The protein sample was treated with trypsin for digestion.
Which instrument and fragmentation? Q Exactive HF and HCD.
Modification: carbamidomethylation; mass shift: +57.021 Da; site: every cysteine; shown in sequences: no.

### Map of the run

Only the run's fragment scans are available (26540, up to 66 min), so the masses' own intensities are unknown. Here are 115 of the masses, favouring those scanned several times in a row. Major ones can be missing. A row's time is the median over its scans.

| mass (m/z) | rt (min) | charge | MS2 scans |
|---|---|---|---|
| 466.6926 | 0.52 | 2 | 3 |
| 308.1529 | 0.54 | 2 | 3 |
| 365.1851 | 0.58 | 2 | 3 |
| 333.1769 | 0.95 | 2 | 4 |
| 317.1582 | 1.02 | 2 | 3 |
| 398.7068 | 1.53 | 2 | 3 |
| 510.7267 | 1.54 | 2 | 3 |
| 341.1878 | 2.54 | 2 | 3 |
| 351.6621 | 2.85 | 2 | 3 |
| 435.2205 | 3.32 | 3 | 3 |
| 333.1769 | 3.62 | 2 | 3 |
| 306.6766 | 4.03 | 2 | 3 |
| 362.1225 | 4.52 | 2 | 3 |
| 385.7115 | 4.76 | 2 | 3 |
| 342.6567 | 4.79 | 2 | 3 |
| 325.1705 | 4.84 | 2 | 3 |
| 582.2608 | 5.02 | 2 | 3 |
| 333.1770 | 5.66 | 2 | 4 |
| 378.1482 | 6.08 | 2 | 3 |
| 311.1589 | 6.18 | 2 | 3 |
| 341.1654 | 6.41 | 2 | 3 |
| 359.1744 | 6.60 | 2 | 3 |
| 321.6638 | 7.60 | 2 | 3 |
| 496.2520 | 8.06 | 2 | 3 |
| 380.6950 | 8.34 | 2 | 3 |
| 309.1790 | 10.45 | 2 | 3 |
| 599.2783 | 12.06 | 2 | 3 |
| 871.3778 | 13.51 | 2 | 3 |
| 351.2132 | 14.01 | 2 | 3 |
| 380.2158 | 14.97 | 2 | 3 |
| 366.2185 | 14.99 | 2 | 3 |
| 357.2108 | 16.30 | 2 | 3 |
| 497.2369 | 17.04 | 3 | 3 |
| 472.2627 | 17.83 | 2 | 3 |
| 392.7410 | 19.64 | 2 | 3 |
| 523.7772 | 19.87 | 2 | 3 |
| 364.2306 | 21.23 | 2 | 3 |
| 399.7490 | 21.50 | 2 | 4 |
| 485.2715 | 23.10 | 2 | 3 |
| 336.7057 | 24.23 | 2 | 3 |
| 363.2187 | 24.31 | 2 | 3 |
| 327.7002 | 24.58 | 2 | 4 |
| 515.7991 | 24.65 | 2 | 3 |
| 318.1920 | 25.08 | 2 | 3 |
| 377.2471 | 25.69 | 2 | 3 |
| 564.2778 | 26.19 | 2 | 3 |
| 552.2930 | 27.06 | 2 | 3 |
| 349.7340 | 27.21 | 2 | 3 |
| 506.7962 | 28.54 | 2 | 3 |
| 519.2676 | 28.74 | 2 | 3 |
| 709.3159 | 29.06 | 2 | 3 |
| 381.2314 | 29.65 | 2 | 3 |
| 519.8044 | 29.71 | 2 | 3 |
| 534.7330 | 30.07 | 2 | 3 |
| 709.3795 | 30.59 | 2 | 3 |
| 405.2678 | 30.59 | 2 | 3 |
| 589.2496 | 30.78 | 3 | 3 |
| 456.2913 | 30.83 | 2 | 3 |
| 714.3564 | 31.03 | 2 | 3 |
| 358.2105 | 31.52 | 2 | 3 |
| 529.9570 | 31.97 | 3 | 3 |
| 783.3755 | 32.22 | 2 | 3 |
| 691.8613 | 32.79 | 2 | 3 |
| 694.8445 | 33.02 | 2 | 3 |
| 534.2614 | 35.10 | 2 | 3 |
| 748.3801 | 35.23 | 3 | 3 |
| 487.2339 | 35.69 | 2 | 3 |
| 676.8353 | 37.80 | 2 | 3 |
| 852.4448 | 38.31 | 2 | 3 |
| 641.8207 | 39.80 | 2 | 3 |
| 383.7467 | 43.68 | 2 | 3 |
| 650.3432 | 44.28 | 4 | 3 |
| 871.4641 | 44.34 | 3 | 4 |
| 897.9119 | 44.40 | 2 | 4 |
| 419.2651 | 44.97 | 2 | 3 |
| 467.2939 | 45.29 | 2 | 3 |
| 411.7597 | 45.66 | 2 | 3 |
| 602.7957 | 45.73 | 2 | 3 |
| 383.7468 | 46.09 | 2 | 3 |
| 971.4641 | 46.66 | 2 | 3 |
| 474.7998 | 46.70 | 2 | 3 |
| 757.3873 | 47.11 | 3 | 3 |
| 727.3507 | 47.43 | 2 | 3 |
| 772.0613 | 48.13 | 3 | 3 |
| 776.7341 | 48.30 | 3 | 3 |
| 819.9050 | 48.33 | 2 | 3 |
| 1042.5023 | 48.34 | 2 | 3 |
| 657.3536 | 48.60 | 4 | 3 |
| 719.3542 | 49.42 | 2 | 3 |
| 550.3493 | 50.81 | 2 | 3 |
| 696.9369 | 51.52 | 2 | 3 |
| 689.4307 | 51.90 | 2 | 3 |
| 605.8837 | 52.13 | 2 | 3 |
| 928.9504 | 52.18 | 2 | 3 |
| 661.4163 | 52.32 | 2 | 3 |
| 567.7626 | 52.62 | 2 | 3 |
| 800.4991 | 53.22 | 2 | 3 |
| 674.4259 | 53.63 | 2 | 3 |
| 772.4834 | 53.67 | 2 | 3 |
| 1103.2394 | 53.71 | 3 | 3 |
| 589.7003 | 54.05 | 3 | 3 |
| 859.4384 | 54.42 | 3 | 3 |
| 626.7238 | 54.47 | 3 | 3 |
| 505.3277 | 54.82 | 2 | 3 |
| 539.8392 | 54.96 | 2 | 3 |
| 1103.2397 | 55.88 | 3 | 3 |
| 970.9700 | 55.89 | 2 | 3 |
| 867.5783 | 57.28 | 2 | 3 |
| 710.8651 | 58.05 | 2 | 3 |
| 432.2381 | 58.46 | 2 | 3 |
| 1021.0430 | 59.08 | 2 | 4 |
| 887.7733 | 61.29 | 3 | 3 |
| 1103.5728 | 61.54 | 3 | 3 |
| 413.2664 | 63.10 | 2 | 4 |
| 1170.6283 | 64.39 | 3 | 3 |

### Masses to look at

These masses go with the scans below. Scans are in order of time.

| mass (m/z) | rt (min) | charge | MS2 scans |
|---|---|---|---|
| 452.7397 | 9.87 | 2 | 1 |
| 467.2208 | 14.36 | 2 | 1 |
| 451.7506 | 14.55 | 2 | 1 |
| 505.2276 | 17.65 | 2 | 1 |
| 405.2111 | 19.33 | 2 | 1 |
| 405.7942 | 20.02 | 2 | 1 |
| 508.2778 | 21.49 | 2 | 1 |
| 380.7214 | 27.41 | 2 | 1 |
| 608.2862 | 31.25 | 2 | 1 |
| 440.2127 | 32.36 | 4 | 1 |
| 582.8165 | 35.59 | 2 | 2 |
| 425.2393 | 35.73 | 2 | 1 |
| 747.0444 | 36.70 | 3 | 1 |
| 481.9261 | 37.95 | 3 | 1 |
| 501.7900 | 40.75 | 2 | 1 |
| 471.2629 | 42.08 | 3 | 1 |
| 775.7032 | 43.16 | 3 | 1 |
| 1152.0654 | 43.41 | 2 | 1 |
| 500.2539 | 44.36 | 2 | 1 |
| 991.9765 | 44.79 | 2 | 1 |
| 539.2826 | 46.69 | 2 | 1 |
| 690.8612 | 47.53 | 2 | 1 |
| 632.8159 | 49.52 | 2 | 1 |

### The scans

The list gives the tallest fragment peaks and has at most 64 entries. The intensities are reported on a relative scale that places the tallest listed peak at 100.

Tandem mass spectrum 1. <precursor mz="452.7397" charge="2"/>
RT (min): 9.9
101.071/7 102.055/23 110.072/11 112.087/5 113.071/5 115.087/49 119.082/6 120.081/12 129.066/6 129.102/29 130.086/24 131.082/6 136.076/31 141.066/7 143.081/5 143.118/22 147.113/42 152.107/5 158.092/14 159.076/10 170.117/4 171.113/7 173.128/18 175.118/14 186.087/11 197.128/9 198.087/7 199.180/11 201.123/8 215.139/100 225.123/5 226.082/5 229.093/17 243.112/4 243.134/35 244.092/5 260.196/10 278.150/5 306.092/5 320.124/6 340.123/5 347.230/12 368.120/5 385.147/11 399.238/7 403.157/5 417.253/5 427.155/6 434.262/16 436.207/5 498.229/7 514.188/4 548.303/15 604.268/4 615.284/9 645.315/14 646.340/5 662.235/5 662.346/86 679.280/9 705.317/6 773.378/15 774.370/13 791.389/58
Proposed sequence: LENNSSIK 0.99
Assignments:
mz,ion
102.055,immonium E
129.102,y1-H2O
130.086,y1-NH3
147.113,y1
173.128,int(SI-CO)
201.123,int(SI)
215.139,a2
225.123,b2-H2O
226.082,int(EN-H2O)
229.093,int(NN)
243.134,b2
244.092,int(EN)
260.196,y2
347.230,y3
403.157,int(NNSS)
434.262,y4
548.303,y5
645.315,y6-NH3
662.346,y6
773.378,y7-H2O
774.370,y7-NH3
791.389,y7

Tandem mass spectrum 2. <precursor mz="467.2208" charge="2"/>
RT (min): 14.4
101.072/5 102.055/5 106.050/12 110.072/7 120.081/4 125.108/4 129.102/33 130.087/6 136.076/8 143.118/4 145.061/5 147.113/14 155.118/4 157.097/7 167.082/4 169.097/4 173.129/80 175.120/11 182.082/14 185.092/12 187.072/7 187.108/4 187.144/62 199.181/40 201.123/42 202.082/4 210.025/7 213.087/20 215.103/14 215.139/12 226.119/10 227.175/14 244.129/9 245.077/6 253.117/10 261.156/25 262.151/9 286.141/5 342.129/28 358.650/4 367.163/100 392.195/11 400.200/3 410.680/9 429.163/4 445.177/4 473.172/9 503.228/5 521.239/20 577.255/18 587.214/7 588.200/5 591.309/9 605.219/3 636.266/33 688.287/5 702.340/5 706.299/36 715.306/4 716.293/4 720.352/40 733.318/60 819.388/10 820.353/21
Proposed sequence: ISPDEMNK 0.99
Assignments:
mz,ion
102.055,immonium E
129.102,y1-H2O
130.087,y1-NH3
147.113,y1
157.097,int(SP-CO)
167.082,int(SP-H2O)
173.129,a2
185.092,int(SP)
201.123,b2
213.087,int(PD)
244.129,y2-NH3
245.077,int(DE)
261.156,y2
342.129,int(PDE)
358.650,y6-NH3++
367.163,y6++
392.195,y3
410.680,y7++
429.163,int(SPDE)
473.172,int(PDEM)
503.228,y4-H2O
521.239,y4
587.214,int(PDEMN)
636.266,y5
715.306,y6-H2O
716.293,y6-NH3
733.318,y6
820.353,y7

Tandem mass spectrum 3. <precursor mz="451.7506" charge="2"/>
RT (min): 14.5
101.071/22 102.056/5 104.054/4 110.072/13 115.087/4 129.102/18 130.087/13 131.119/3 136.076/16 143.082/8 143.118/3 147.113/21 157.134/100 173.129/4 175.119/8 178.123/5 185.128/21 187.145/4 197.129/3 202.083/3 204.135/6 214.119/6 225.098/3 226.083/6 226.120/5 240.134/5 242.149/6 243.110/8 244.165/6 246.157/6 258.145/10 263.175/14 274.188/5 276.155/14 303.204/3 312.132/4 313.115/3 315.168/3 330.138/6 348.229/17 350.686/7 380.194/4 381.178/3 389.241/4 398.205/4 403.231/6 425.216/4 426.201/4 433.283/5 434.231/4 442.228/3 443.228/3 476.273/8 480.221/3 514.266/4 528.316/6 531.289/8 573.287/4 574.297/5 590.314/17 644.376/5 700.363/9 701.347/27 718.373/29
Proposed sequence: ALQNSIEK 0.99
Assignments:
mz,ion
101.071,immonium Q
102.056,immonium E
129.102,y1-H2O
130.087,y1-NH3
147.113,y1
157.134,a2
185.128,b2
202.083,int(NS)
242.149,int(LQ)
243.110,int(QN)
258.145,y2-H2O
276.155,y2
312.132,int(QNS-H2O)
315.168,int(NSI)
330.138,int(QNS)
350.686,y6-H2O++
389.241,y3
443.228,int(LQNS)
476.273,y4
514.266,b5
573.287,y5-NH3
590.314,y5
700.363,y6-H2O
701.347,y6-NH3
718.373,y6

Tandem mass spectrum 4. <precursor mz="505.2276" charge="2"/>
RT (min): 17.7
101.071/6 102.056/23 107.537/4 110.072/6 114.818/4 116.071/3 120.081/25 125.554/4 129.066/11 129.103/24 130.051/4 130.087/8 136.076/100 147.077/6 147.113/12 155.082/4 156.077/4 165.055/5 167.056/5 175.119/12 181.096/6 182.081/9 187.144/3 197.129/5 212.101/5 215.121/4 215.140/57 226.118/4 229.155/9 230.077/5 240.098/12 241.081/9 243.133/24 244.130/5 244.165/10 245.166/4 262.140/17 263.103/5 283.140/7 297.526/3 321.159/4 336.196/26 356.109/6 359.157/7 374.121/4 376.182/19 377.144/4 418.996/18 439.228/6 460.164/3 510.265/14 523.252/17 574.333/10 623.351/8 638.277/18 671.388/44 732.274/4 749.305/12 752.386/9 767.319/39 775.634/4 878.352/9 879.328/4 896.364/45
Proposed sequence: IEEDFNDK 0.99
Assignments:
mz,ion
102.056,immonium E
120.081,immonium F
129.103,y1-H2O
130.087,y1-NH3
147.113,y1
215.140,a2
243.133,b2
244.130,y2-H2O
262.140,y2
356.109,int(EED-H2O)
359.157,y3-NH3
374.121,int(EED)
376.182,y3
377.144,int(DFN)
523.252,y4
638.277,y5
749.305,y6-H2O
767.319,y6
878.352,y7-H2O
879.328,y7-NH3
896.364,y7

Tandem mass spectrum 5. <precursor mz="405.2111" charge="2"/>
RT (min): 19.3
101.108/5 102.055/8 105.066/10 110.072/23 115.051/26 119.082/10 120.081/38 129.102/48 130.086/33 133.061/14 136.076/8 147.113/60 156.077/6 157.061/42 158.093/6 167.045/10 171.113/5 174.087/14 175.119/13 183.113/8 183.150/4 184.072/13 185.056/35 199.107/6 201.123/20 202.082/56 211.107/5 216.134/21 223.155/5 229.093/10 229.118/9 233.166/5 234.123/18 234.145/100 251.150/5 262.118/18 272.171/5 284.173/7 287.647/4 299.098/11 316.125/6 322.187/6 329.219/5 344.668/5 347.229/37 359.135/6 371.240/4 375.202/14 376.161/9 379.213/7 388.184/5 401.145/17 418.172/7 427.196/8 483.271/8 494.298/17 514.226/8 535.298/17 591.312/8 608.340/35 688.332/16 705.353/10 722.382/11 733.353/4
Proposed sequence: NSGGFLSK 0.99
Assignments:
mz,ion
101.108,immonium K
115.051,int(GG)
120.081,immonium F
129.102,y1-H2O
130.086,y1-NH3
147.113,y1
174.087,a2
183.113,int(LS-H2O)
184.072,b2-H2O
185.056,b2-NH3
201.123,int(LS)
202.082,b2
216.134,y2-H2O
234.145,y2
262.118,int(GGF)
299.098,b4-NH3
316.125,b4
329.219,y3-H2O
347.229,y3
375.202,int(GGFL)
494.298,y4
591.312,y6-NH3
608.340,y6

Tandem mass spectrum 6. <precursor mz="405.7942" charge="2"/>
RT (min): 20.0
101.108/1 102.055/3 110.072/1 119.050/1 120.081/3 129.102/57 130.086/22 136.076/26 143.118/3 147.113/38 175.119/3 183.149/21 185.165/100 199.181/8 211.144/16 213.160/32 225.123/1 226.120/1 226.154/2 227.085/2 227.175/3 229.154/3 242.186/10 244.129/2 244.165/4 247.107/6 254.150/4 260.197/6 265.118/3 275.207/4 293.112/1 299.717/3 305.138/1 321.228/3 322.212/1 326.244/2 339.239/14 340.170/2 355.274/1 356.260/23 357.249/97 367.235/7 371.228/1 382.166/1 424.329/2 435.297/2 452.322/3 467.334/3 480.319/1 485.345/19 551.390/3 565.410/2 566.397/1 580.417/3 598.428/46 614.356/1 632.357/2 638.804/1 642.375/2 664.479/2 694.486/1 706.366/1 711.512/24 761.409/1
Proposed sequence: VLLKPIK 0.95
Assignments:
mz,ion
101.108,immonium K
129.102,y1-H2O
130.086,y1-NH3
147.113,y1
183.149,int(PI-CO)
185.165,a2
199.181,int(LL-CO)
211.144,int(PI)
213.160,b2
226.154,int(KP)
227.175,int(LL)
242.186,y2-H2O
260.197,y2
299.717,y5++
326.244,b3
339.239,y3-H2O
356.260,y6++
357.249,y3
452.322,int(LLKP)
467.334,y4-H2O
485.345,y4
551.390,b5
598.428,y5
664.479,b6
694.486,y6-NH3
711.512,y6

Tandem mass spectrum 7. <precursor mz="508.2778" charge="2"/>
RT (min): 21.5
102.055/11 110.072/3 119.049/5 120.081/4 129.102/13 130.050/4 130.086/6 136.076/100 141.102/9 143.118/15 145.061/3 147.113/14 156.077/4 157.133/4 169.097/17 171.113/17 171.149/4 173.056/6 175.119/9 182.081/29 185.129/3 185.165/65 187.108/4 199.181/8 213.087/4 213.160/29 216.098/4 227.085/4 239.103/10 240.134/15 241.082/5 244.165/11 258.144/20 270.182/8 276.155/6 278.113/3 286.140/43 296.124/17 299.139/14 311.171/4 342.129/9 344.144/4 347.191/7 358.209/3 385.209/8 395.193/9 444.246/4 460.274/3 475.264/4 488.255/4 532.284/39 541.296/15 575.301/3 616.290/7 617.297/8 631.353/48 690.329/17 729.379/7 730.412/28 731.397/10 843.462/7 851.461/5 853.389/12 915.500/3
Proposed sequence: N(deam)GLVVGTQAR 0.98
Assignments:
mz,ion
145.061,a2
173.056,b2
175.119,y1
258.144,a3
270.182,int(GLV)
286.140,b3
385.209,b4
475.264,y4
532.284,y5
541.296,b6
631.353,y6

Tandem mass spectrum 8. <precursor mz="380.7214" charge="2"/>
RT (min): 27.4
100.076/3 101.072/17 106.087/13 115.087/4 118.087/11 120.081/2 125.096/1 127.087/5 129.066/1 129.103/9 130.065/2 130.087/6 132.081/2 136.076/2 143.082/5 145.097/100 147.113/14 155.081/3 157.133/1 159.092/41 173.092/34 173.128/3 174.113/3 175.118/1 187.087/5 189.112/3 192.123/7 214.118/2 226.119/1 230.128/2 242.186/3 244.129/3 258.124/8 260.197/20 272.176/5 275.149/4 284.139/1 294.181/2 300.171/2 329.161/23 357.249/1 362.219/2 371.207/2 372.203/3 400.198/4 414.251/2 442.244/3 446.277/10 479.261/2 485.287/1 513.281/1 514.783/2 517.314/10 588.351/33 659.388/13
Proposed sequence: TAAAWLK 0.99
Assignments:
mz,ion
115.087,int(AA-CO)
129.103,y1-H2O
130.087,y1-NH3
143.082,int(AA)
145.097,a2
147.113,y1
155.081,b2-H2O
159.092,immonium W
173.092,b2
214.118,int(AAA)
226.119,b3-H2O
230.128,int(AW-CO)
242.186,y2-H2O
244.129,b3
258.124,int(AW)
260.197,y2
272.176,int(WL-CO)
300.171,int(WL)
329.161,int(AAW)
371.207,int(AWL)
400.198,int(AAAW)
442.244,int(AAWL)
446.277,y3
517.314,y4
588.351,y5
659.388,y6

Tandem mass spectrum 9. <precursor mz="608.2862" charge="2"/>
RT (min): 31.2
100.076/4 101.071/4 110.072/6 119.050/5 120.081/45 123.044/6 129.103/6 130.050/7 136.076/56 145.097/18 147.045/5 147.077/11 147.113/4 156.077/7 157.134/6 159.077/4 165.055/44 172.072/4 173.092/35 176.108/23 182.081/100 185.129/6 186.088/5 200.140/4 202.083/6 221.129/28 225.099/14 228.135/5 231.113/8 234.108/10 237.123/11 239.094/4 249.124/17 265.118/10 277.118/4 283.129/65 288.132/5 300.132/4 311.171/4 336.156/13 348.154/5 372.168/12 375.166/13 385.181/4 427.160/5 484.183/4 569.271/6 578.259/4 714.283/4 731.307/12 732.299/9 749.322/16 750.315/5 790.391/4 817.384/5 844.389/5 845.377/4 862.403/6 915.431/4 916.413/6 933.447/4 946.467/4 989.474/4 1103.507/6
Proposed sequence: FTGSGGANGIATY 0.99
Assignments:
mz,ion
120.081,immonium F
136.076,immonium Y
145.097,int(AT-CO)
157.134,int(IA-CO)
159.077,int(TG)
172.072,int(NG)
173.092,int(AT)
182.081,y1
185.129,int(IA)
186.088,int(AN)
202.083,int(GSG)
221.129,a2
231.113,b2-H2O
249.124,b2
265.118,y2-H2O
283.129,y2
288.132,b3-H2O
300.132,int(GGAN)
336.156,y3-H2O
375.166,b4-H2O
578.259,b7
731.307,b9-H2O
732.299,b9-NH3
749.322,b9
844.389,b10-H2O
845.377,b10-NH3
862.403,b10
915.431,b11-H2O
916.413,b11-NH3
933.447,b11

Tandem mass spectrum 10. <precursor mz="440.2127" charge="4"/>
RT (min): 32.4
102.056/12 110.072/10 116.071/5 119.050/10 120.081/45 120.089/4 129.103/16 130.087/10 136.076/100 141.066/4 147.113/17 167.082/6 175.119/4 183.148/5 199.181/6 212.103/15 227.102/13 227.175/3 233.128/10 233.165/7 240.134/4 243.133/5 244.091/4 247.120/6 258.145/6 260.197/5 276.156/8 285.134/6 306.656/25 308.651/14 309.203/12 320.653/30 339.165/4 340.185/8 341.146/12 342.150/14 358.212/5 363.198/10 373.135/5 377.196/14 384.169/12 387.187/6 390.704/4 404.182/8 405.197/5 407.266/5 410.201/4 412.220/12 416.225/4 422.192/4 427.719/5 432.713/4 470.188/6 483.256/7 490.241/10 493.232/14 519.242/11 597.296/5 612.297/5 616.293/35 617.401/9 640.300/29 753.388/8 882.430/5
Proposed sequence: HFHAFLEPYPNEEK 0.99
Assignments:
mz,ion
102.056,immonium E
110.072,immonium H
120.081,immonium F
129.103,y1-H2O
130.087,y1-NH3
136.076,immonium Y
147.113,y1
212.103,int(PN)
227.102,int(EP)
243.133,int(LE)
247.120,b4++
258.145,y2-H2O
276.156,y2
285.134,b2
308.651,y5++
320.653,b5++
340.185,int(LEP)
341.146,int(PNE)
373.135,int(NEE)
377.196,b6++
387.187,y3-H2O
404.182,b3-H2O
405.197,y3
422.192,b3
432.713,b7-H2O++
470.188,int(PNEE)
490.241,b8++
493.232,b4
519.242,y4
616.293,y5
640.300,b5
753.388,b6
882.430,b7

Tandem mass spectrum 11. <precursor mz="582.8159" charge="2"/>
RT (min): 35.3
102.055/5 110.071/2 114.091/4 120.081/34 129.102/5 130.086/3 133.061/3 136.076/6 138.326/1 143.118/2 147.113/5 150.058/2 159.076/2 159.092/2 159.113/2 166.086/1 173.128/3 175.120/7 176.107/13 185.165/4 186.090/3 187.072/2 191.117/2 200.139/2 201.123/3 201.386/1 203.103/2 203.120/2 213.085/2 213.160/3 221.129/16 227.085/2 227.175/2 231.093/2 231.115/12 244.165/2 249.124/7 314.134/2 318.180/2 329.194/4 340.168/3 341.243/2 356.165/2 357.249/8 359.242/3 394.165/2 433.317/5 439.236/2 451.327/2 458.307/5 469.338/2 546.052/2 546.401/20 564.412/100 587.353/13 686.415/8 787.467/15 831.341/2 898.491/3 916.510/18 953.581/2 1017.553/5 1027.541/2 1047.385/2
Proposed sequence: FTETVEVALR 0.99
Assignments:
mz,ion
102.055,immonium E
120.081,immonium F
175.120,y1
221.129,a2
231.115,b2-H2O
249.124,b2
359.242,y3
458.307,y4
587.353,y5
686.415,y6
787.467,y7
898.491,y8-H2O
916.510,y8
1017.553,y9

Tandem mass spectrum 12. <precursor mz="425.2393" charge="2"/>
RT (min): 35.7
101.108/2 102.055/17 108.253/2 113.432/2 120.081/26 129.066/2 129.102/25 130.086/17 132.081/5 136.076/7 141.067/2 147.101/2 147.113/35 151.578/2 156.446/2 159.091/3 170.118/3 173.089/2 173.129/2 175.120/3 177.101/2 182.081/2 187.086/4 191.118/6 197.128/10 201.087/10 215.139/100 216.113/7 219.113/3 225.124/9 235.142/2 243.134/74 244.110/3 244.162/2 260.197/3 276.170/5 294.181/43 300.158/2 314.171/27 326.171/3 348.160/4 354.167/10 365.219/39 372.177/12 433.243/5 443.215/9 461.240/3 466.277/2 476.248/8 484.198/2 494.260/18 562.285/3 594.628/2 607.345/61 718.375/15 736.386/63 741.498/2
Proposed sequence: IELEAFK 0.99
Assignments:
mz,ion
101.108,immonium K
102.055,immonium E
120.081,immonium F
129.102,y1-H2O
130.086,y1-NH3
147.113,y1
191.118,int(AF-CO)
201.087,int(EA)
215.139,a2
219.113,int(AF)
225.124,b2-H2O
243.134,b2
276.170,y2-H2O
294.181,y2
314.171,int(LEA)
354.167,int(ELE-H2O)
365.219,y3
372.177,int(ELE)
443.215,int(ELEA)
461.240,int(LEAF)
476.248,y4-H2O
494.260,y4
607.345,y5
718.375,y6-H2O
736.386,y6

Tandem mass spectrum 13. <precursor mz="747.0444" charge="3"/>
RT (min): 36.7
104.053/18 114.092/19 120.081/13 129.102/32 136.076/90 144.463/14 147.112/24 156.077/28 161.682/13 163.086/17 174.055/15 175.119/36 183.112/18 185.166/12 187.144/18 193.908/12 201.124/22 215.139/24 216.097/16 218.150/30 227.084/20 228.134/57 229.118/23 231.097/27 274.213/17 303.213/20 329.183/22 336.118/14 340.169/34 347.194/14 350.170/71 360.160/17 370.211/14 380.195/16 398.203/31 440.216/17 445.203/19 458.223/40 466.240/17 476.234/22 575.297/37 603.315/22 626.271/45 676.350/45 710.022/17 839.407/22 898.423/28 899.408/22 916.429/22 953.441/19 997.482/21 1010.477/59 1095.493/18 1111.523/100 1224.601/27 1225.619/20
Proposed sequence: INTEISGGSGVITGNYTVEEAK 0.99
Assignments:
mz,ion
129.102,y1-H2O
136.076,immonium Y
147.112,y1
187.144,int(IT-CO)
201.124,y2-NH3
215.139,int(IT)
216.097,int(NT)
218.150,y2
228.134,b2
229.118,int(VE)
231.097,int(TE)
329.183,b3
347.194,y3
440.216,b4-H2O
458.223,b4
476.234,y4
575.297,y5
676.350,y6
839.407,y7
898.423,b10-H2O
899.408,b10-NH3
916.429,b10
953.441,y8
997.482,b11-H2O
1010.477,y9
1111.523,y10
1224.601,y11

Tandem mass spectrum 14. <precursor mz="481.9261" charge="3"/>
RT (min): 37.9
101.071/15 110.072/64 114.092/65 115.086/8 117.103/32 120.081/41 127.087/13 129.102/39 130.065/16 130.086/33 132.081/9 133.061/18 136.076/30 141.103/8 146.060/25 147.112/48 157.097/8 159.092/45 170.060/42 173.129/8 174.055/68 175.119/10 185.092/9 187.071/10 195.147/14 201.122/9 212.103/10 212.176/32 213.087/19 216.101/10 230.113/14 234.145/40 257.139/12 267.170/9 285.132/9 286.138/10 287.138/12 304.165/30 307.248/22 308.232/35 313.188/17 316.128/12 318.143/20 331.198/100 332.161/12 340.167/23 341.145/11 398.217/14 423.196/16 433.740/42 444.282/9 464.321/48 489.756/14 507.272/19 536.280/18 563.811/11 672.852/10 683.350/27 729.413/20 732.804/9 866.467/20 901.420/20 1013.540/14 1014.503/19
Proposed sequence: VW(diox)IFHGEVLPSK 0.90
Assignments:
mz,ion
110.072,immonium H
120.081,immonium F
129.102,y1-H2O
130.086,y1-NH3
147.112,y1
157.097,y3-H2O++
159.092,immonium W
234.145,y2
286.138,int(GEV)
313.188,y3-H2O
318.143,b2
331.198,y3
398.217,int(IFH)
423.196,int(HGEV)
433.740,y8++
444.282,y4
507.272,y9++
563.811,y10++
672.852,y11++
729.413,y7
866.467,y8
901.420,b7
1013.540,y9

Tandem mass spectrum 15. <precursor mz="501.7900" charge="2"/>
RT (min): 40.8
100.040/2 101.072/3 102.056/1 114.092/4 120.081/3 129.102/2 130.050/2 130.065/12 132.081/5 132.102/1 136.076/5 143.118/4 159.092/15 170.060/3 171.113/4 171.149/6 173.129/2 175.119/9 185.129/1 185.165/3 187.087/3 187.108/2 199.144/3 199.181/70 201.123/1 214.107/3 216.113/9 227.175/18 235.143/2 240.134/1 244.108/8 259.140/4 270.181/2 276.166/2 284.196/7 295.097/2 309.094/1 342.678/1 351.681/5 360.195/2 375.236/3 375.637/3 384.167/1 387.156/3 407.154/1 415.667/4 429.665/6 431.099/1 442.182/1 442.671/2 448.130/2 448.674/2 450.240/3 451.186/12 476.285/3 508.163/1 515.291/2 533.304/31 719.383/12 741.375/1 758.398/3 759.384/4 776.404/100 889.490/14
Proposed sequence: LLGWGTVTR 0.99
Assignments:
mz,ion
143.118,int(LG-CO)
159.092,immonium W
171.113,int(LG)
173.129,int(TV-CO)
175.119,y1
199.181,a2
201.123,int(TV)
216.113,int(GW-CO)
227.175,b2
244.108,int(GW)
259.140,y2-NH3
276.166,y2
284.196,b3
351.681,y6-NH3++
360.195,y6++
375.236,y3
476.285,y4
515.291,y5-H2O
533.304,y5
719.383,y6
758.398,y7-H2O
759.384,y7-NH3
776.404,y7
889.490,y8

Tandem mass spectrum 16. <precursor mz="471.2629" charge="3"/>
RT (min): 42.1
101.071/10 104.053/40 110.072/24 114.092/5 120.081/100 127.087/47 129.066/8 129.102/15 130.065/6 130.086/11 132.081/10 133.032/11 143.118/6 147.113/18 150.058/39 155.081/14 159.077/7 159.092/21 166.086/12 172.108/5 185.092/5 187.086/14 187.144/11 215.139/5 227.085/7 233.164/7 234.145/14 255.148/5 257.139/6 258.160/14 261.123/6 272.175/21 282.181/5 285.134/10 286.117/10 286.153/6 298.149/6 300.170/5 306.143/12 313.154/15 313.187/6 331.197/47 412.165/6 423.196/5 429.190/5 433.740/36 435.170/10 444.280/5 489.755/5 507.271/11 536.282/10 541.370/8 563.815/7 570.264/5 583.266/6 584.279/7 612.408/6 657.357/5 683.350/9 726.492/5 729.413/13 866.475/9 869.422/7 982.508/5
Against scan 14, this peptide measures about 31.99 Da lighter. Recurring here: that scan's y2, y3, y4, y7, y8, y8++, y9++ and y10++. Shifted by that mass: that scan's b2 to 286.153, b7 to 869.422.
Proposed sequence: VWIFHGEVLPSK 0.99
Assignments:
mz,ion
110.072,immonium H
120.081,immonium F
129.102,y1-H2O
130.086,y1-NH3
147.113,y1
159.092,immonium W
185.092,int(PS)
234.145,y2
257.139,int(FH-CO)
258.160,a2
272.175,y5++
285.134,int(FH)
286.153,b2
300.170,int(WI)
313.187,y3-H2O
331.197,y3
423.196,int(HGEV)
433.740,y8++
444.280,y4
507.271,y9++
563.815,y10++
729.413,y7
866.475,y8
869.422,b7

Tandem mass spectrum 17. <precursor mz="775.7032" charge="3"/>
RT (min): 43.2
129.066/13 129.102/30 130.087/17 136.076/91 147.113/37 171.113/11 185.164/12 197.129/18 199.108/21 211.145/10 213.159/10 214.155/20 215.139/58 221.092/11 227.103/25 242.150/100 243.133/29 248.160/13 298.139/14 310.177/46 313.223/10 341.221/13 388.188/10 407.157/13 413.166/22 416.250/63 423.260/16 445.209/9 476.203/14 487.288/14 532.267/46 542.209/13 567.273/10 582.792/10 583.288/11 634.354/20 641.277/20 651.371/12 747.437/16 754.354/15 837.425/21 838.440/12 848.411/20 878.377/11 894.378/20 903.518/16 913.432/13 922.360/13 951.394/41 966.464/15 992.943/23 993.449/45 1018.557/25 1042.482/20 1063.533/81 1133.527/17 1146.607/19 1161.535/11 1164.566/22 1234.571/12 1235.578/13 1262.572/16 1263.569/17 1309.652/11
Proposed sequence: AGIVCEGANGPITPEADEVLYK, carrying a sodium ion in place of a proton (+21.982 Da) at an undetermined site 0.90
Assignments:
mz,ion
129.066,b2
129.102,y1-H2O
130.087,y1-NH3
136.076,immonium Y
147.113,y1
171.113,int(GI)
185.164,int(IV-CO)
197.129,int(IT-H2O)
199.108,int(TP)
211.145,int(PI)
213.159,int(IV)
214.155,a3
215.139,int(IT)
227.103,int(PE)
242.150,b3
298.139,int(PEA)
310.177,y2
313.223,a4
341.221,b4
413.166,int(PEAD)
423.260,y3
532.267,y9++
542.209,int(PEADE)
582.792,y10++
583.288,y10++ isotope
634.354,y5-NH3
641.277,int(PEADEV)
651.371,y5
837.425,y7
894.378,b9
951.394,b10
966.464,y8
992.943,y18++
993.449,y18++ isotope
1042.482,y19++
1063.533,y9
1161.535,b12
1164.566,y10
1262.572,b13
1263.569,b13 isotope

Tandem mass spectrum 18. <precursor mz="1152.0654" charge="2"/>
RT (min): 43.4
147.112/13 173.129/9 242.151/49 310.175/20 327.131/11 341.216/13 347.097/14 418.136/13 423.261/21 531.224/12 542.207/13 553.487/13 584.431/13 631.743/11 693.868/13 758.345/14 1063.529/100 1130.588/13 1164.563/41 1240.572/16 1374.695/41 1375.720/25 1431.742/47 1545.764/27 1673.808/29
Relative to scan 17, the neutral mass is about 21.97 Da lighter. The peaks in common include scan 17's b3, b4, y1, y2, y3, y9 and y10.
Proposed sequence: AGIVCEGANGPITPEADEVLYK 0.99
Assignments:
mz,ion
147.112,y1
242.151,b3
310.175,y2
341.216,b4
347.097,int(CEG)
418.136,int(CEGA)
423.261,y3
542.207,int(PEADE)
758.345,b8
1063.529,y9
1164.563,y10
1240.572,b13
1374.695,y12
1431.742,y13
1545.764,y14
1673.808,y16

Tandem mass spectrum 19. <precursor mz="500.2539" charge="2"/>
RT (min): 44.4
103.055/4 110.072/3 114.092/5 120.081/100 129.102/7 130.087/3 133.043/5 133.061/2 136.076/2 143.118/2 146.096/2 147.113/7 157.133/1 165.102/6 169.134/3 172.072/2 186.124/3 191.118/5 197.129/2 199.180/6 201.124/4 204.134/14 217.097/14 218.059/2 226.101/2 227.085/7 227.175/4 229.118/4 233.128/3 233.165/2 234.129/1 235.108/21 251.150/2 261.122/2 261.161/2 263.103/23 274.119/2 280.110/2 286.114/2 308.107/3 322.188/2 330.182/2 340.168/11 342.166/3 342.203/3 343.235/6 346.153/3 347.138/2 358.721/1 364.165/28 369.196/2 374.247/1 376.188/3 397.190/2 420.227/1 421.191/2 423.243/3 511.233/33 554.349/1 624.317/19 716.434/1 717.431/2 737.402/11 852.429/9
Proposed sequence: FDIIFCGK 0.99
Assignments:
mz,ion
120.081,immonium F
129.102,y1-H2O
130.087,y1-NH3
133.043,immonium C(cam)
147.113,y1
186.124,y2-H2O
199.180,int(II-CO)
201.124,int(DI-CO)
204.134,y2
218.059,int(CG)
227.175,int(II)
229.118,int(DI)
233.165,int(IF-CO)
235.108,a2
261.161,int(IF)
263.103,b2
280.110,int(FC-CO)
308.107,int(FC)
342.203,int(DII)
346.153,y3-H2O
347.138,y3-NH3
364.165,y3
374.247,int(IIF)
376.188,b3
421.191,int(IFC)
511.233,y4
624.317,y5
737.402,y6
852.429,y7

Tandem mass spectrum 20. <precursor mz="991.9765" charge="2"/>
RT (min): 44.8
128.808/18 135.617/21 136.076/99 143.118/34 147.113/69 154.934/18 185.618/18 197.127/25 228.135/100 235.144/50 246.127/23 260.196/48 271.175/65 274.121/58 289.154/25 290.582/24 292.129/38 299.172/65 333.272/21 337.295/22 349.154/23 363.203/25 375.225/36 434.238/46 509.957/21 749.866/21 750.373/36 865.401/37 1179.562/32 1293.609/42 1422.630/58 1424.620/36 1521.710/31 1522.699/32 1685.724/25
Proposed sequence: GLGAYVENGGSIDNNFDIK 0.99
Assignments:
mz,ion
136.076,immonium Y
143.118,a2
147.113,y1
228.135,b3
260.196,y2
271.175,a4
292.129,int(GAY)
299.172,b4
375.225,y3
750.373,y6
865.401,y7
1179.562,y11
1293.609,y12
1422.630,y13
1521.710,y14

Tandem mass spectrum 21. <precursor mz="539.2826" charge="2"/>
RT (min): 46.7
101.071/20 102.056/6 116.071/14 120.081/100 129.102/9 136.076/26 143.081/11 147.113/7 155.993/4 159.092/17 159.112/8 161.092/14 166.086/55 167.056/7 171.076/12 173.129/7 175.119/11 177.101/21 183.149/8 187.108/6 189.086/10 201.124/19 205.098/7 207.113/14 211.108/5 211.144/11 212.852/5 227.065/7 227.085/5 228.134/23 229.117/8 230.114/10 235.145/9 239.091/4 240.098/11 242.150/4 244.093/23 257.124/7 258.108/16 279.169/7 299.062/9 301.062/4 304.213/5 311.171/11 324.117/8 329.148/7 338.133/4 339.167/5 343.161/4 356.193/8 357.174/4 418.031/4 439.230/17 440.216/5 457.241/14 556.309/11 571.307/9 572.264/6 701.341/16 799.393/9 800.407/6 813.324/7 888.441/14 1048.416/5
Proposed sequence: VQQTVQDLF 0.99
Assignments:
mz,ion
101.071,immonium Q
120.081,immonium F
166.086,y1
211.108,b2-NH3
228.134,b2
279.169,y2
339.167,b3-NH3
343.161,int(VQD)
356.193,b3
357.174,int(QDL)
439.230,b4-H2O
440.216,b4-NH3
457.241,b4
556.309,b5
799.393,b7

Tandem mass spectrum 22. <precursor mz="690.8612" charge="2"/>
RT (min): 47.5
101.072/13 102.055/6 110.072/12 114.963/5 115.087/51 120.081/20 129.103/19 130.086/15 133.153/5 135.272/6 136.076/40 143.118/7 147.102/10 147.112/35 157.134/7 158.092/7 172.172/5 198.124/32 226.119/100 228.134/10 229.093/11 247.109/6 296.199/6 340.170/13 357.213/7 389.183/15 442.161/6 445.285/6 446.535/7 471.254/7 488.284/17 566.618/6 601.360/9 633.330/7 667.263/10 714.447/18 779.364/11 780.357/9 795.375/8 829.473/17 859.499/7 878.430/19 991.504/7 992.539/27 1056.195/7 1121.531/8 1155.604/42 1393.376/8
Proposed sequence: PQYYDLLNNIK 0.99
Assignments:
mz,ion
101.072,immonium Q
129.103,y1-H2O
130.086,y1-NH3
136.076,immonium Y
147.112,y1
198.124,a2
226.119,b2
228.134,int(LN)
229.093,int(NN)
357.213,y3-NH3
389.183,b3
442.161,int(YYD)
471.254,y4-NH3
488.284,y4
601.360,y5
633.330,y10-H2O++
667.263,b5
714.447,y6
780.357,b6
829.473,y7
992.539,y8
1121.531,b9
1155.604,y9

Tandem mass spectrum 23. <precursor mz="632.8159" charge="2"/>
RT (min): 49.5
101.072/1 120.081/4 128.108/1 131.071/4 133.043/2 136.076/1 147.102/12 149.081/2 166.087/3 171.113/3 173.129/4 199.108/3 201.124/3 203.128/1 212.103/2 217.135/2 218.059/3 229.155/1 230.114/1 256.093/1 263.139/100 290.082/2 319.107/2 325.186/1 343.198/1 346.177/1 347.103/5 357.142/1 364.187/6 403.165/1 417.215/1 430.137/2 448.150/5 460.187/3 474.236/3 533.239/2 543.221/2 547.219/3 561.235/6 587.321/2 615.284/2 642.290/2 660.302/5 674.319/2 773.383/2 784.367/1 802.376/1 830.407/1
Proposed sequence: VTGCEIIGATPF 0.99
Assignments:
mz,ion
120.081,immonium F
133.043,immonium C(cam)
166.087,y1
171.113,int(IG)
173.129,a2
199.108,int(TP)
201.124,b2
212.103,int(GAT-H2O)
218.059,int(GC)
230.114,int(GAT)
263.139,y2
290.082,int(CE)
319.107,int(TGC)
343.198,int(IGAT)
346.177,y3-H2O
347.103,int(GCE)
364.187,y3
403.165,int(CEI)
417.215,y4-H2O
448.150,int(TGCE)
460.187,int(GCEI)
474.236,y5-H2O
547.219,b5
587.321,y6-H2O
642.290,b6-H2O
660.302,b6
773.383,b7
830.407,b8

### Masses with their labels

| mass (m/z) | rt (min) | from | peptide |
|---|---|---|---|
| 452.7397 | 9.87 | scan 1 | LENNSSIK |
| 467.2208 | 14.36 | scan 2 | ISPDEMNK |
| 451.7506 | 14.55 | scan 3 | ALQNSIEK |
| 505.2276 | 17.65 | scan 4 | IEEDFNDK |
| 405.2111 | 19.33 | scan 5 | NSGGFLSK |
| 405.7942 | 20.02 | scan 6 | VLLKPIK |
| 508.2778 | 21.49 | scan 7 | N(deam)GLVVGTQAR |
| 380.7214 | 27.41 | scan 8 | TAAAWLK |
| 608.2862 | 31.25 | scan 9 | FTGSGGANGIATY |
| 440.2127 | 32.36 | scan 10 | HFHAFLEPYPNEEK |
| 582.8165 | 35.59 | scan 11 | FTETVEVALR |
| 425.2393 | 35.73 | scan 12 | IELEAFK |
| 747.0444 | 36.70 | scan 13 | INTEISGGSGVITGNYTVEEAK |
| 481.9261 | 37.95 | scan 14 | VW(diox)IFHGEVLPSK |
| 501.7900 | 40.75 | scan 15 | LLGWGTVTR |
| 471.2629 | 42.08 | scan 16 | VWIFHGEVLPSK |
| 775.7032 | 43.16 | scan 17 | AGIVCEGANGPITPEADEVLYK and a sodium ion in place of a proton (+21.982 Da), position not fixed by the fragments |
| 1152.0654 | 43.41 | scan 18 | AGIVCEGANGPITPEADEVLYK |
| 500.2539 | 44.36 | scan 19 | FDIIFCGK |
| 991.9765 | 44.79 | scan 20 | GLGAYVENGGSIDNNFDIK |
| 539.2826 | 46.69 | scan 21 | VQQTVQDLF |
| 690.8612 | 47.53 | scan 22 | PQYYDLLNNIK |
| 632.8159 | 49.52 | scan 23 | VTGCEIIGATPF |